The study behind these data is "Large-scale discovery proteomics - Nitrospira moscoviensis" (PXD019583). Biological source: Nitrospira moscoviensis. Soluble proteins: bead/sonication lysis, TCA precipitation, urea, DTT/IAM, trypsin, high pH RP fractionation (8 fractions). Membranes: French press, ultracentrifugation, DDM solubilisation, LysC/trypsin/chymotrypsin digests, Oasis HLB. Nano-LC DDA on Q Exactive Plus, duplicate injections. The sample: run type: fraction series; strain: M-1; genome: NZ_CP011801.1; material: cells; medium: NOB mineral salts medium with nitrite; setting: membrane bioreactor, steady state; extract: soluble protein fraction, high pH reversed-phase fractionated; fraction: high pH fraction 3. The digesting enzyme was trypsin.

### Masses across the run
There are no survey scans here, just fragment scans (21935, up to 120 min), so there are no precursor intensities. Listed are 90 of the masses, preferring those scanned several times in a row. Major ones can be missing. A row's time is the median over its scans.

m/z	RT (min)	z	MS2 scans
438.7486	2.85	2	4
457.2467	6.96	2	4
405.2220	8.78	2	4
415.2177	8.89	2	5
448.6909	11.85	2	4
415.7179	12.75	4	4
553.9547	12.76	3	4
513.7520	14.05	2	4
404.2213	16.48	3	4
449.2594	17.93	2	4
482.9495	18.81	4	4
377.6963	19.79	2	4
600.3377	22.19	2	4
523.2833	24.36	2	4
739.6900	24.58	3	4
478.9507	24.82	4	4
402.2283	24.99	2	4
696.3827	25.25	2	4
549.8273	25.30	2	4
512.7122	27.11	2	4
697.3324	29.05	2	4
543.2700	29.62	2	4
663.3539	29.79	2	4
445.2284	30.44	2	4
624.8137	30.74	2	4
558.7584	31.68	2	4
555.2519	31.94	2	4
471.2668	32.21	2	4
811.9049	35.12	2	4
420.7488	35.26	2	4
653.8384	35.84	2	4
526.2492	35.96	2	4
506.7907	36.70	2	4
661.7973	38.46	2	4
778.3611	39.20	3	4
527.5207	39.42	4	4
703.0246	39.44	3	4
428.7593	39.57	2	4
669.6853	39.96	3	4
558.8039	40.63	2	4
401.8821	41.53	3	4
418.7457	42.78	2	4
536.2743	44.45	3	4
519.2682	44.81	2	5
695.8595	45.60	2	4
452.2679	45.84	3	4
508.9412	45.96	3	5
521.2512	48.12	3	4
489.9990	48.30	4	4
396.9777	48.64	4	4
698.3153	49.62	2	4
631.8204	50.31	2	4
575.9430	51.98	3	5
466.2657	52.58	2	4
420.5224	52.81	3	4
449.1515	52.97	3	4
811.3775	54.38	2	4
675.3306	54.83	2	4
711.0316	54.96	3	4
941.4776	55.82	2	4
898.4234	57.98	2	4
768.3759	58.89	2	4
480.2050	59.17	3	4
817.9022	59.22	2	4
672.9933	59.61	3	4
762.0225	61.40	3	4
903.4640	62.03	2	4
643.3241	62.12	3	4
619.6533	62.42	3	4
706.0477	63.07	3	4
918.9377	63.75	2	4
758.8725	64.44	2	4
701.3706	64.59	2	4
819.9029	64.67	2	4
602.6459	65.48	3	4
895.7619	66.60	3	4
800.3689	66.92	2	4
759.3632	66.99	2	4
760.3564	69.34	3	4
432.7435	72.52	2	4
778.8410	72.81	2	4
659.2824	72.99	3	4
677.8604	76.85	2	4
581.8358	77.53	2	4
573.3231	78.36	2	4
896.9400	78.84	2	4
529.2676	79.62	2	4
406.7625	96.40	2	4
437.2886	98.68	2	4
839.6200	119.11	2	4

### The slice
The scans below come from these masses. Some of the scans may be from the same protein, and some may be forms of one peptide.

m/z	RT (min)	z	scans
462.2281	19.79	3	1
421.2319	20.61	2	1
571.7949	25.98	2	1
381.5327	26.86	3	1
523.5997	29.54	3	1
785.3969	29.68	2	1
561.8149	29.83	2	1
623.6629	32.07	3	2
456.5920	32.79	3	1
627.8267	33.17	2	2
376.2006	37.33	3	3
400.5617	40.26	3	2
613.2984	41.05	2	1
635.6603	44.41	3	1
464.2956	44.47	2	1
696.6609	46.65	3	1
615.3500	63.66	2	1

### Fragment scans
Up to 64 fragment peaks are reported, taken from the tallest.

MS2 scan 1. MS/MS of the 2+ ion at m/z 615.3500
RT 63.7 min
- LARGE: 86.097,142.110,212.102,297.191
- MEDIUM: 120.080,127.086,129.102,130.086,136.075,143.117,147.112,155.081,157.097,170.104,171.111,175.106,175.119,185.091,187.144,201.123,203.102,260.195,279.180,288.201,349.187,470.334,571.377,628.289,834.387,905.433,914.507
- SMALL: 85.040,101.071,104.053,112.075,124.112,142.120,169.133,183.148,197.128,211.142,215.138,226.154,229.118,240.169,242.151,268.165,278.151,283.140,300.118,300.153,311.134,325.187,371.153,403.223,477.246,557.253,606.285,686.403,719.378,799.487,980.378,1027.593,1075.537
Likeliest peptide: TTLDIDTPILK, almost certain, 99%
Protein: Uncharacterized protein (NITMOv2_3206, A0A0K2GF68)
Labelled peaks: 147.112 = y1, 260.195 = y2, 470.334 = y4, 571.377 = y5, 686.403 = y6, 799.487 = y7, 914.507 = y8, 1027.593 = y9, 203.102 = b2, 129.102 = y1-H2O, 130.086 = y1-NH3, 185.091 = b2-H2O, 175.106 = a2, 86.097 = imm L/I
Probable co-eluting peptide: GPGIADIEQAMK (2+, m/z 615.31): 155.081 = b2, 212.102 = b3, 278.151 = y2, 325.187 = b4, 349.187 = y3, 477.246 = y4, 606.285 = y5, 905.433 = y8, 1075.537 = y10

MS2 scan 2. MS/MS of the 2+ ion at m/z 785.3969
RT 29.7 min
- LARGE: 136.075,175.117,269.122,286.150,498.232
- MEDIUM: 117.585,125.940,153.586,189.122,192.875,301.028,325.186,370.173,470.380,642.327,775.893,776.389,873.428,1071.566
Likeliest peptide: ERPDVVHGSGNVFR at M+1, highly likely, 85%
Protein: HigA2-like helix-turn-helix domain-containing protein (NITMOv2_1662, A0A0K2GB38)
Labelled peaks: 175.117 = y1, 873.428 = y8, 1071.566 = y10, 642.327 = y12 2+, 286.150 = b2, 498.232 = b4, 269.122 = b2-NH3, 775.893 = parent-H2O 2+, 776.389 = parent-NH3 2+

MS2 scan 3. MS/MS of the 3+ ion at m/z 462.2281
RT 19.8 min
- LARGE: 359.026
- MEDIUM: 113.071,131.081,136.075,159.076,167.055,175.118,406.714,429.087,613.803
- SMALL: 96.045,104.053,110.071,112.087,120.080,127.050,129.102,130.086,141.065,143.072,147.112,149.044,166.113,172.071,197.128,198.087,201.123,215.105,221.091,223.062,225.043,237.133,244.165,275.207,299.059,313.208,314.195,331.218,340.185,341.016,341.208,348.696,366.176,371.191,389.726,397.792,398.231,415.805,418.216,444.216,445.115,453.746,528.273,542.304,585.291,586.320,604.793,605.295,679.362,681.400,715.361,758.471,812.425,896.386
Likeliest peptide: GTGNMEVHLDRR, almost certain, 99%
Protein: Transcription termination factor Rho (rho, A0A0K2G8R5)
Labelled peaks: 175.118 = y1, 331.218 = y2, 166.113 = y2 2+, 348.696 = y5 2+, 398.231 = y6 2+, 528.273 = y8 2+, 585.291 = y9 2+, 613.803 = y10 2+, 159.076 = b2, 313.208 = y2-H2O, 314.195 = y2-NH3, 542.304 = y4-NH3, 679.362 = y5-NH3, 340.185 = y5-NH3 2+, 453.746 = y7-H2O 2+, 604.793 = y10-H2O 2+, 605.295 = y10-NH3 2+, 141.065 = b2-H2O, 198.087 = b3-H2O, 131.081 = a2, 366.176 = int(EVH), 104.053 = imm M, 110.071 = imm H, 112.087 = imm R-NH3

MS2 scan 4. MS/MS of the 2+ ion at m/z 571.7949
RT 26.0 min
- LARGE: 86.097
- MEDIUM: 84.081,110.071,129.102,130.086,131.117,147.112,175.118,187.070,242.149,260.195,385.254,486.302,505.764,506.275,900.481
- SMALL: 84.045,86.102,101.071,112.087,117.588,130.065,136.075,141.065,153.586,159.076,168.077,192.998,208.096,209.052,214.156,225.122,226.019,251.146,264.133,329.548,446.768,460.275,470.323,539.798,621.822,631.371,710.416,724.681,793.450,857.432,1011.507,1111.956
Likeliest peptide: GEVM(ox)HLAELK, almost certain, 99%
Protein: Transcription termination factor Rho (rho, A0A0K2G8R5)
Labelled peaks: 147.112 = y1, 260.195 = y2, 460.275 = y4, 710.416 = y6, 187.070 = b2, 129.102 = y1-H2O, 130.086 = y1-NH3, 793.450 = y7-CH4SO, 159.076 = a2, 539.798 = parent-CH4SO 2+, 84.045 = imm E-H2O, 84.081 = imm K-NH3, 86.097 = imm L/I, 110.071 = imm H

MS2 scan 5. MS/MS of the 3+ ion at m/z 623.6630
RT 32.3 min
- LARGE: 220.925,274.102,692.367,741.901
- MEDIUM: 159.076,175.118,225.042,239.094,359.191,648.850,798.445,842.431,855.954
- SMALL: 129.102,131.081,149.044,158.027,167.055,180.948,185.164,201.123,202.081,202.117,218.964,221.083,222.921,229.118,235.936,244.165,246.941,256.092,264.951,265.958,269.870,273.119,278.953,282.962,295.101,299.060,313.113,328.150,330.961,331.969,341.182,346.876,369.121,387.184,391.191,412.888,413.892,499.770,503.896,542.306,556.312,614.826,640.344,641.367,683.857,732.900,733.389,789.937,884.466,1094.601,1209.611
Likeliest peptide: TGDIVSGQIRPPKESER, almost certain, 99%
Protein: Transcription termination factor Rho (rho, A0A0K2G8R5)
Labelled peaks: 175.118 = y1, 391.191 = y3, 842.431 = y7, 499.770 = y8 2+, 556.312 = y9 2+, 648.850 = y11 2+, 692.367 = y12 2+, 741.901 = y13 2+, 798.445 = y14 2+, 855.954 = y15 2+, 884.466 = y16 2+, 159.076 = b2, 274.102 = b3, 387.184 = b4, 640.344 = y11-NH3 2+, 683.857 = y12-NH3 2+, 732.900 = y13-H2O 2+, 733.389 = y13-NH3 2+, 256.092 = b3-H2O, 131.081 = a2, 359.191 = a4, 201.123 = int(DI-CO), 229.118 = int(DI), 273.119 = int(SGQ)

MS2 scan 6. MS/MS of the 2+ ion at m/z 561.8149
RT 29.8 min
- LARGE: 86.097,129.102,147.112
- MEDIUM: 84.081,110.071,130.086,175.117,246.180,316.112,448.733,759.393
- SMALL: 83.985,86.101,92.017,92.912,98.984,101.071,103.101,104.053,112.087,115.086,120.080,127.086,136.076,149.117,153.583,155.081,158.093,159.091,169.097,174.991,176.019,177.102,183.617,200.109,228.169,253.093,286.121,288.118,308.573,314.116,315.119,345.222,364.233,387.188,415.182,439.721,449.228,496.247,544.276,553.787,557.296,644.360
Likeliest peptide: LLHDAVEAVR, almost certain, 98%
Protein: HEAT repeat domain-containing protein (NITMOv2_0190, A0A0K2G6S4)
Labelled peaks: 175.117 = y1, 345.222 = y3, 644.360 = y6, 759.393 = y7, 448.733 = y8 2+, 364.233 = b3, 158.093 = y1-NH3, 439.721 = y8-H2O 2+, 415.182 = int(DAVE), 86.097 = imm L/I, 110.071 = imm H, 112.087 = imm R-NH3

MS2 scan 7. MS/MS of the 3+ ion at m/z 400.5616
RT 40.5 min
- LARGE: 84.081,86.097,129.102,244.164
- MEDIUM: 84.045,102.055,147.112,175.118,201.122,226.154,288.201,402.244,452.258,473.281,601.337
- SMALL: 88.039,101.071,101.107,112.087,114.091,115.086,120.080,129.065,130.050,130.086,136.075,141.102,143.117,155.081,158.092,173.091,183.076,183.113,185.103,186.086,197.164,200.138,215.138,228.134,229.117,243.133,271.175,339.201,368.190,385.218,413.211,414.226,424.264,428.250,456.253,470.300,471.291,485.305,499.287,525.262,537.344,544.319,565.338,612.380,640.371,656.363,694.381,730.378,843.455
Likeliest peptide: DLKIEGAANLR, almost certain, 99%
Protein: Transcription termination factor Rho (rho, A0A0K2G8R5)
Labelled peaks: 175.118 = y1, 288.201 = y2, 402.244 = y3, 473.281 = y4, 544.319 = y5, 601.337 = y6, 730.378 = y7, 843.455 = y8, 229.117 = b2, 470.300 = b4, 656.363 = b6, 158.092 = y1-NH3, 271.175 = y2-NH3, 385.218 = y3-NH3, 456.253 = y4-NH3, 339.201 = b3-H2O, 88.039 = a1, 201.122 = a2, 101.071 = int(GA-CO), 129.065 = int(GA), 186.086 = int(AN), 200.138 = int(NL-CO), 215.138 = int(IE-CO), 228.134 = int(NL), 243.133 = int(IE), 428.250 = int(KIEG), 84.045 = imm E-H2O, 84.081 = imm K-NH3, 86.097 = imm L/I, 101.107 = imm K, 102.055 = imm E, 112.087 = imm R-NH3

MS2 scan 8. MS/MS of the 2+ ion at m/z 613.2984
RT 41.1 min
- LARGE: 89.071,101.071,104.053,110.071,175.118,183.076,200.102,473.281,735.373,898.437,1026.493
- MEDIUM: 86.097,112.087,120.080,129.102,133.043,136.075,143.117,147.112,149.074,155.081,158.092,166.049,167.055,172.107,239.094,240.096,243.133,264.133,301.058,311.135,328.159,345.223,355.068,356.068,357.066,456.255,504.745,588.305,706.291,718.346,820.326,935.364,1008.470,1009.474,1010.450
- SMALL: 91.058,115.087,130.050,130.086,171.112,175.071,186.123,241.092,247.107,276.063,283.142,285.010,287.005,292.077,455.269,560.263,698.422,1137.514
Likeliest peptide: AQQYFDQGLR, almost certain, 99%
Protein: Tetratricopeptide repeat protein (NITMOv2_0020, A0A0K2G6J2)
Labelled peaks: 175.118 = y1, 345.223 = y3, 473.281 = y4, 588.305 = y5, 735.373 = y6, 898.437 = y7, 1026.493 = y8, 200.102 = b2, 328.159 = b3, 158.092 = y1-NH3, 455.269 = y4-H2O, 456.255 = y4-NH3, 718.346 = y6-NH3, 1009.474 = y8-NH3, 504.745 = y8-H2O 2+, 183.076 = b2-NH3, 311.135 = b3-NH3, 172.107 = a2, 143.117 = int(GL-CO), 171.112 = int(GL), 86.097 = imm L/I, 101.071 = imm Q, 112.087 = imm R-NH3, 120.080 = imm F, 136.075 = imm Y

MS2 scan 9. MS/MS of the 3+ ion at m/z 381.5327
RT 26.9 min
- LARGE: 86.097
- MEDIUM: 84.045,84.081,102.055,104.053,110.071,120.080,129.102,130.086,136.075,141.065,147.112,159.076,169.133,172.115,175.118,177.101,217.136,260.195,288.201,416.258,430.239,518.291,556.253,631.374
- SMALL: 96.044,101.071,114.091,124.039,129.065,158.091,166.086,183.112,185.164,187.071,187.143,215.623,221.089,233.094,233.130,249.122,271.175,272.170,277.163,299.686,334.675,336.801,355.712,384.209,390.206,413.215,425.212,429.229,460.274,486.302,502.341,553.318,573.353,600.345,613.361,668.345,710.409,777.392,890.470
The same neutral mass as scan 4, in a different charge state. Recurring here: scan 4's b2, y1, y2 and y4.
Likeliest peptide: GEVM(ox)HLAELK, almost certain, 99%
Protein: Transcription termination factor Rho (rho, A0A0K2G8R5)
Labelled peaks: 147.112 = y1, 260.195 = y2, 460.274 = y4, 573.353 = y5, 355.712 = y6 2+, 429.229 = y7 2+, 187.071 = b2, 129.102 = y1-H2O, 130.086 = y1-NH3, 159.076 = a2, 84.045 = imm E-H2O, 84.081 = imm K-NH3, 86.097 = imm L/I, 102.055 = imm E, 104.053 = imm M, 110.071 = imm H

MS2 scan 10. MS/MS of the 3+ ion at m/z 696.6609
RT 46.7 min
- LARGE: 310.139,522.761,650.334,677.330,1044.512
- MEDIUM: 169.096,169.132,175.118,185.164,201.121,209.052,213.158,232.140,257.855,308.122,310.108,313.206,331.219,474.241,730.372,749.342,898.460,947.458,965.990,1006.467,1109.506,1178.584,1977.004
Likeliest peptide: ASGFDSGLPPDPPAEPGPSHR, highly likely, 90%
Protein: HEAT repeat domain-containing protein (NITMOv2_0190, A0A0K2G6S4)
Labelled peaks: 175.118 = y1, 650.334 = y6, 947.458 = y9, 474.241 = y9 2+, 1044.512 = y10, 522.761 = y10 2+, 677.330 = y13 2+, 169.096 = int(PA), 310.139 = int(PPD)

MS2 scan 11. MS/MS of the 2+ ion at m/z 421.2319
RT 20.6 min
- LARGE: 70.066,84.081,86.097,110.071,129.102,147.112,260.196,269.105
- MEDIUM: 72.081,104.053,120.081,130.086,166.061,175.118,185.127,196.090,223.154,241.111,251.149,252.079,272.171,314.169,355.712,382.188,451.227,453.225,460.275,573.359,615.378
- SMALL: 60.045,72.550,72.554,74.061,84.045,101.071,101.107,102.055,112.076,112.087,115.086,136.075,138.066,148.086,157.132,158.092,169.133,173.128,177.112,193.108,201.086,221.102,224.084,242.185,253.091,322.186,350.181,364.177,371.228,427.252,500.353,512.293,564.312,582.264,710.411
Against scan 4, this peptide measures about 301.13 Da lighter. Recurring here: that scan's y1, y2, y4 and y6.
Likeliest peptide: MHLAELK, almost certain, 99%
Protein: Transcription termination factor Rho (rho, A0A0K2G8R5)
Labelled peaks: 147.112 = y1, 260.196 = y2, 460.275 = y4, 573.359 = y5, 710.411 = y6, 355.712 = y6 2+, 269.105 = b2, 382.188 = b3, 453.225 = b4, 582.264 = b5, 129.102 = y1-H2O, 130.086 = y1-NH3, 242.185 = y2-H2O, 371.228 = y3-H2O, 364.177 = b3-H2O, 241.111 = a2, 157.132 = int(LA-CO), 185.127 = int(LA), 201.086 = int(AE), 223.154 = int(HL-CO), 251.149 = int(HL), 314.169 = int(LAE), 322.186 = int(HLA), 427.252 = int(LAEL), 451.227 = int(HLAE), 84.045 = imm E-H2O, 84.081 = imm K-NH3, 86.097 = imm L/I, 101.107 = imm K, 102.055 = imm E, 104.053 = imm M, 110.071 = imm H

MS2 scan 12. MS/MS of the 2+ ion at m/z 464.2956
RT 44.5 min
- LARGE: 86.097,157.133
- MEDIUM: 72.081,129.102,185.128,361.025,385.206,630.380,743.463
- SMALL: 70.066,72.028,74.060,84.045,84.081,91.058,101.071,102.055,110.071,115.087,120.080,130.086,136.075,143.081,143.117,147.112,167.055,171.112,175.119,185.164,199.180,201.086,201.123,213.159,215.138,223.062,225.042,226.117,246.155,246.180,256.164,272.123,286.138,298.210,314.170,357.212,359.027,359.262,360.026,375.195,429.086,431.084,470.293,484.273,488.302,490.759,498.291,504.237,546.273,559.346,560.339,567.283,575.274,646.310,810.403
Likeliest peptide: AILAAEIVK, almost certain, 99%
Protein: HigA2-like helix-turn-helix domain-containing protein (NITMOv2_1662, A0A0K2GB38)
Labelled peaks: 147.112 = y1, 246.180 = y2, 359.262 = y3, 488.302 = y4, 559.346 = y5, 630.380 = y6, 743.463 = y7, 185.128 = b2, 298.210 = b3, 129.102 = y1-H2O, 130.086 = y1-NH3, 470.293 = y4-H2O, 157.133 = a2, 115.087 = int(AA-CO), 143.081 = int(AA), 185.164 = int(IV-CO), 201.086 = int(AE), 213.159 = int(IV), 256.164 = int(LAA), 272.123 = int(AAE), 314.170 = int(AEI), 385.206 = int(LAAE), 72.081 = imm V, 84.045 = imm E-H2O, 84.081 = imm K-NH3, 86.097 = imm L/I, 102.055 = imm E

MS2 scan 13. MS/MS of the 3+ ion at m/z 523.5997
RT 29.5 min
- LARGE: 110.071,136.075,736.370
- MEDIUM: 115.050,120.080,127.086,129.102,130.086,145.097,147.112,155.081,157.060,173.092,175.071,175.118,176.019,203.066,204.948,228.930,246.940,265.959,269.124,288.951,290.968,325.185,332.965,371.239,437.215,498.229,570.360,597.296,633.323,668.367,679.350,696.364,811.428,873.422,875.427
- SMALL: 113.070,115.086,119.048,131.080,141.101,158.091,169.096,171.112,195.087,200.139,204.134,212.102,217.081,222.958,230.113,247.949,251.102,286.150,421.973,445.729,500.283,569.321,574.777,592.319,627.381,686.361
Likeliest peptide: ERPDVVHGSGNVFR, almost certain, 99%
Protein: HigA2-like helix-turn-helix domain-containing protein (NITMOv2_1662, A0A0K2GB38)
Labelled peaks: 175.118 = y1, 592.319 = y5, 679.350 = y6, 736.370 = y7, 873.422 = y8, 437.215 = y8 2+, 286.150 = b2, 498.229 = b4, 597.296 = b5, 696.364 = b6, 445.729 = b8 2+, 574.777 = b11 2+, 158.091 = y1-NH3, 633.323 = y12-H2O 2+, 269.124 = b2-NH3, 668.367 = a6, 110.071 = imm H, 120.080 = imm F

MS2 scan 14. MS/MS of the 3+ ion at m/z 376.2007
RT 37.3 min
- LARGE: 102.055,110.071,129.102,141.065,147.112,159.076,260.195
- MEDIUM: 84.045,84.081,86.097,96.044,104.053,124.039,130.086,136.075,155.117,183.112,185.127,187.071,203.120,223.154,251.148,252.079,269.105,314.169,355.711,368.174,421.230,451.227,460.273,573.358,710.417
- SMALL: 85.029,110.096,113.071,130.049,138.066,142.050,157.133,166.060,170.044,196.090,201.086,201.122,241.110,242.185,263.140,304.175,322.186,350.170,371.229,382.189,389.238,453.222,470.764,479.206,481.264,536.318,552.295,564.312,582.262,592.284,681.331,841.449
Compared with scan 4, this peptide measures about 15.99 Da lighter. Recurring here: scan 4's b2, y1, y2, y4 and y6.
Likeliest peptide: GEVMHLAELK, almost certain, 99%
Protein: Transcription termination factor Rho (rho, A0A0K2G8R5)
Labelled peaks: 147.112 = y1, 260.195 = y2, 389.238 = y3, 460.273 = y4, 573.358 = y5, 710.417 = y6, 355.711 = y6 2+, 841.449 = y7, 421.230 = y7 2+, 470.764 = y8 2+, 187.071 = b2, 129.102 = y1-H2O, 130.086 = y1-NH3, 242.185 = y2-H2O, 371.229 = y3-H2O, 159.076 = a2, 157.133 = int(LA-CO), 185.127 = int(LA), 201.086 = int(AE), 223.154 = int(HL-CO), 241.110 = int(MH-CO), 251.148 = int(HL), 269.105 = int(MH), 314.169 = int(LAE), 322.186 = int(HLA), 368.174 = int(VMH), 382.189 = int(MHL), 451.227 = int(HLAE), 453.222 = int(MHLA), 84.045 = imm E-H2O, 84.081 = imm K-NH3, 86.097 = imm L/I, 102.055 = imm E, 104.053 = imm M, 110.071 = imm H

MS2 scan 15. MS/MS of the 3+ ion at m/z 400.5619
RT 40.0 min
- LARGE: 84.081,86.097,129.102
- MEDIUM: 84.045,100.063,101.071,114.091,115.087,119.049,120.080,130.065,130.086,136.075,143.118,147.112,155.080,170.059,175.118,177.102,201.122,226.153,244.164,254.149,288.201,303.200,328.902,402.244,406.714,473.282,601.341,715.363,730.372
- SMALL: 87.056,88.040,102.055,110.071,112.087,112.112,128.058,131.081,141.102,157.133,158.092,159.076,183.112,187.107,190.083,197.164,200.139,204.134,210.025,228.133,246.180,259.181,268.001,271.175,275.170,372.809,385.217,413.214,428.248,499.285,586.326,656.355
The same precursor as scan 7 and at about the same time. Shared peaks include that scan's b6, y1, y2, y3, y4, y6 and y7.
Likeliest peptide: DLKIEGAANLR, almost certain, 99%
Protein: Transcription termination factor Rho (rho, A0A0K2G8R5)
Labelled peaks: 175.118 = y1, 288.201 = y2, 402.244 = y3, 473.282 = y4, 601.341 = y6, 730.372 = y7, 656.355 = b6, 158.092 = y1-NH3, 271.175 = y2-NH3, 385.217 = y3-NH3, 88.040 = a1, 201.122 = a2, 428.248 = int(KIEG), 84.045 = imm E-H2O, 84.081 = imm K-NH3, 86.097 = imm L/I, 87.056 = imm N, 102.055 = imm E, 112.087 = imm R-NH3

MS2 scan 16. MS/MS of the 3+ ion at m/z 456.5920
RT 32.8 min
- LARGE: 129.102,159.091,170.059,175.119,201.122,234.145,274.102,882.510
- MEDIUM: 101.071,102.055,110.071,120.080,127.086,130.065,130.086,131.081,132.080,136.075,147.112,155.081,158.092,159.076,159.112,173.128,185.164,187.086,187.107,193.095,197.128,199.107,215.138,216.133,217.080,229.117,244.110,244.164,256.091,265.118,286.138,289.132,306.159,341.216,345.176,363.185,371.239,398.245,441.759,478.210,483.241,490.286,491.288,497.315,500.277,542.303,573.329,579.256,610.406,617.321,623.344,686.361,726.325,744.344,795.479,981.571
Against scan 5, this peptide measures about 501.21 Da lighter. Shared peaks include that scan's b2 and b3. Shifted by that mass, divided by the ion's charge: scan 5's y7 to 341.216 (y3 here), y11 2+ to 398.245 (y7 2+ here), y12 2+ to 441.759 (y8 2+ here), y13 2+ to 491.288 (y9 2+ here).
Likeliest peptide: TGDIVSGQIRPPK, almost certain, 99%
Protein: Transcription termination factor Rho (rho, A0A0K2G8R5)
Labelled peaks: 147.112 = y1, 244.164 = y2, 341.216 = y3, 497.315 = y4, 610.406 = y5, 795.479 = y7, 398.245 = y7 2+, 882.510 = y8, 441.759 = y8 2+, 981.571 = y9, 491.288 = y9 2+, 159.076 = b2, 274.102 = b3, 129.102 = y1-H2O, 130.086 = y1-NH3, 256.091 = b3-H2O, 131.081 = a2, 286.138 = int(GDI), 101.071 = imm Q

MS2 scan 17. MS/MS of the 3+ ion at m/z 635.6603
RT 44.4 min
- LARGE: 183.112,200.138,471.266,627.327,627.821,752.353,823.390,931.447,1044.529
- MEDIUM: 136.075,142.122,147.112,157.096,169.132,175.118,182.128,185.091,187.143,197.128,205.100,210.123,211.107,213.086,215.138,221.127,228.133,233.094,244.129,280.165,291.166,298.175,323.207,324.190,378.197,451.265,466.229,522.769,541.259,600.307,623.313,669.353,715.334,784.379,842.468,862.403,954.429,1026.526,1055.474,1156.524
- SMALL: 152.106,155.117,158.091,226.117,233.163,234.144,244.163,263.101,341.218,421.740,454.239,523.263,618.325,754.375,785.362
Likeliest peptide: QVKAEVISSTFDEPAQR, highly likely, 90%
Protein: Transcription termination factor Rho (rho, A0A0K2G8R5)
Labelled peaks: 175.118 = y1, 471.266 = y4, 600.307 = y5, 715.334 = y6, 862.403 = y7, 228.133 = b2, 158.091 = y1-NH3, 454.239 = y4-NH3, 210.123 = b2-H2O, 211.107 = b2-NH3, 200.138 = a2
Probable co-eluting peptide: LTTMAEGDIYR (2+, m/z 635.31): 215.138 = b2, 451.265 = y3, 623.313 = y5, 752.353 = y6, 823.390 = y7, 954.429 = y8, 1055.474 = y9, 1156.524 = y10

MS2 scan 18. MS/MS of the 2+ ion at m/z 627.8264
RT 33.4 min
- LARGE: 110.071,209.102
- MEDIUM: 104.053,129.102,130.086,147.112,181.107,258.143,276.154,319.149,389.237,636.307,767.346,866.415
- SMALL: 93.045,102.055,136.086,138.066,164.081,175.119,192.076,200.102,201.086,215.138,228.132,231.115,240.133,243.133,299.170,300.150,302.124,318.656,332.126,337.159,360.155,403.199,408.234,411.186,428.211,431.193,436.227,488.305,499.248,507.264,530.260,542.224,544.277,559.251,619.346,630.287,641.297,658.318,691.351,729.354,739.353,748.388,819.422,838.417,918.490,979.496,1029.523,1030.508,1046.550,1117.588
Likeliest peptide: HAQVAEMVLEK, almost certain, 99%
Protein: Transcription termination factor Rho (rho, A0A0K2G8R5)
Labelled peaks: 147.112 = y1, 276.154 = y2, 389.237 = y3, 488.305 = y4, 619.346 = y5, 748.388 = y6, 819.422 = y7, 918.490 = y8, 1046.550 = y9, 1117.588 = y10, 209.102 = b2, 337.159 = b3, 436.227 = b4, 507.264 = b5, 636.307 = b6, 318.656 = b6 2+, 767.346 = b7, 866.415 = b8, 979.496 = b9, 129.102 = y1-H2O, 130.086 = y1-NH3, 258.143 = y2-H2O, 1029.523 = y9-NH3, 319.149 = b3-H2O, 181.107 = a2, 408.234 = a4, 739.353 = a7, 838.417 = a8, 200.102 = int(AQ), 201.086 = int(AE), 215.138 = int(LE-CO), 228.132 = int(QV), 231.115 = int(MV), 243.133 = int(LE), 299.170 = int(AQV), 332.126 = int(AEM), 360.155 = int(EMV), 428.211 = int(QVAE), 431.193 = int(VAEM), 102.055 = imm E, 104.053 = imm M, 110.071 = imm H

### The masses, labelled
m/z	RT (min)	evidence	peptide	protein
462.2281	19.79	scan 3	GTGNMEVHLDRR	rho
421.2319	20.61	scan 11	MHLAELK	rho
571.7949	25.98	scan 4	GEVM(ox)HLAELK	rho
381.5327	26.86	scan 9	GEVM(ox)HLAELK	rho
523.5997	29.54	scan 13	ERPDVVHGSGNVFR	HigA2-like helix-turn-helix domain-containing protein (A0A0K2GB38)
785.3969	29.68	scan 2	ERPDVVHGSGNVFR at M+1	HigA2-like helix-turn-helix domain-containing protein (A0A0K2GB38)
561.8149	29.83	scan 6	LLHDAVEAVR	HEAT repeat domain-containing protein (A0A0K2G6S4)
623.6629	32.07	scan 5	TGDIVSGQIRPPKESER	rho
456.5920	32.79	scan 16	TGDIVSGQIRPPK	rho
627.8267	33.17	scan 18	HAQVAEMVLEK	rho
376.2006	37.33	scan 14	GEVMHLAELK	rho
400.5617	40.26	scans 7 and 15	DLKIEGAANLR	rho
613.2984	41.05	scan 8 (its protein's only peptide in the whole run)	AQQYFDQGLR	Tetratricopeptide repeat protein (A0A0K2G6J2) (rests on one peptide)
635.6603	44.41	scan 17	QVKAEVISSTFDEPAQR	rho
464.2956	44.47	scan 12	AILAAEIVK	HigA2-like helix-turn-helix domain-containing protein (A0A0K2GB38)
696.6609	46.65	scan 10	ASGFDSGLPPDPPAEPGPSHR	HEAT repeat domain-containing protein (A0A0K2G6S4)
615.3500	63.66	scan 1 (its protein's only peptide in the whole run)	TTLDIDTPILK	Uncharacterized protein (A0A0K2GF68) (rests on one peptide)

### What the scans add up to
- Scans 2, 12 and 13: 2 peptides of HigA2-like helix-turn-helix domain-containing protein (NITMOv2_1662, A0A0K2GB38). These scans cover residues 4-17 and 31-39 of its 107 residues.
- Scans 3, 4, 5, 7, 9, 11, 14, 15, 16, 17 and 18: 8 peptides of Transcription termination factor Rho (rho, A0A0K2G8R5). These scans cover residues 6-15, 28-38, 101-117, 227-254 and 342-353 of its 423 residues.
- Scans 6 and 10: 2 peptides of HEAT repeat domain-containing protein (NITMOv2_0190, A0A0K2G6S4). These scans cover residues 199-208 and 253-273 of its 275 residues.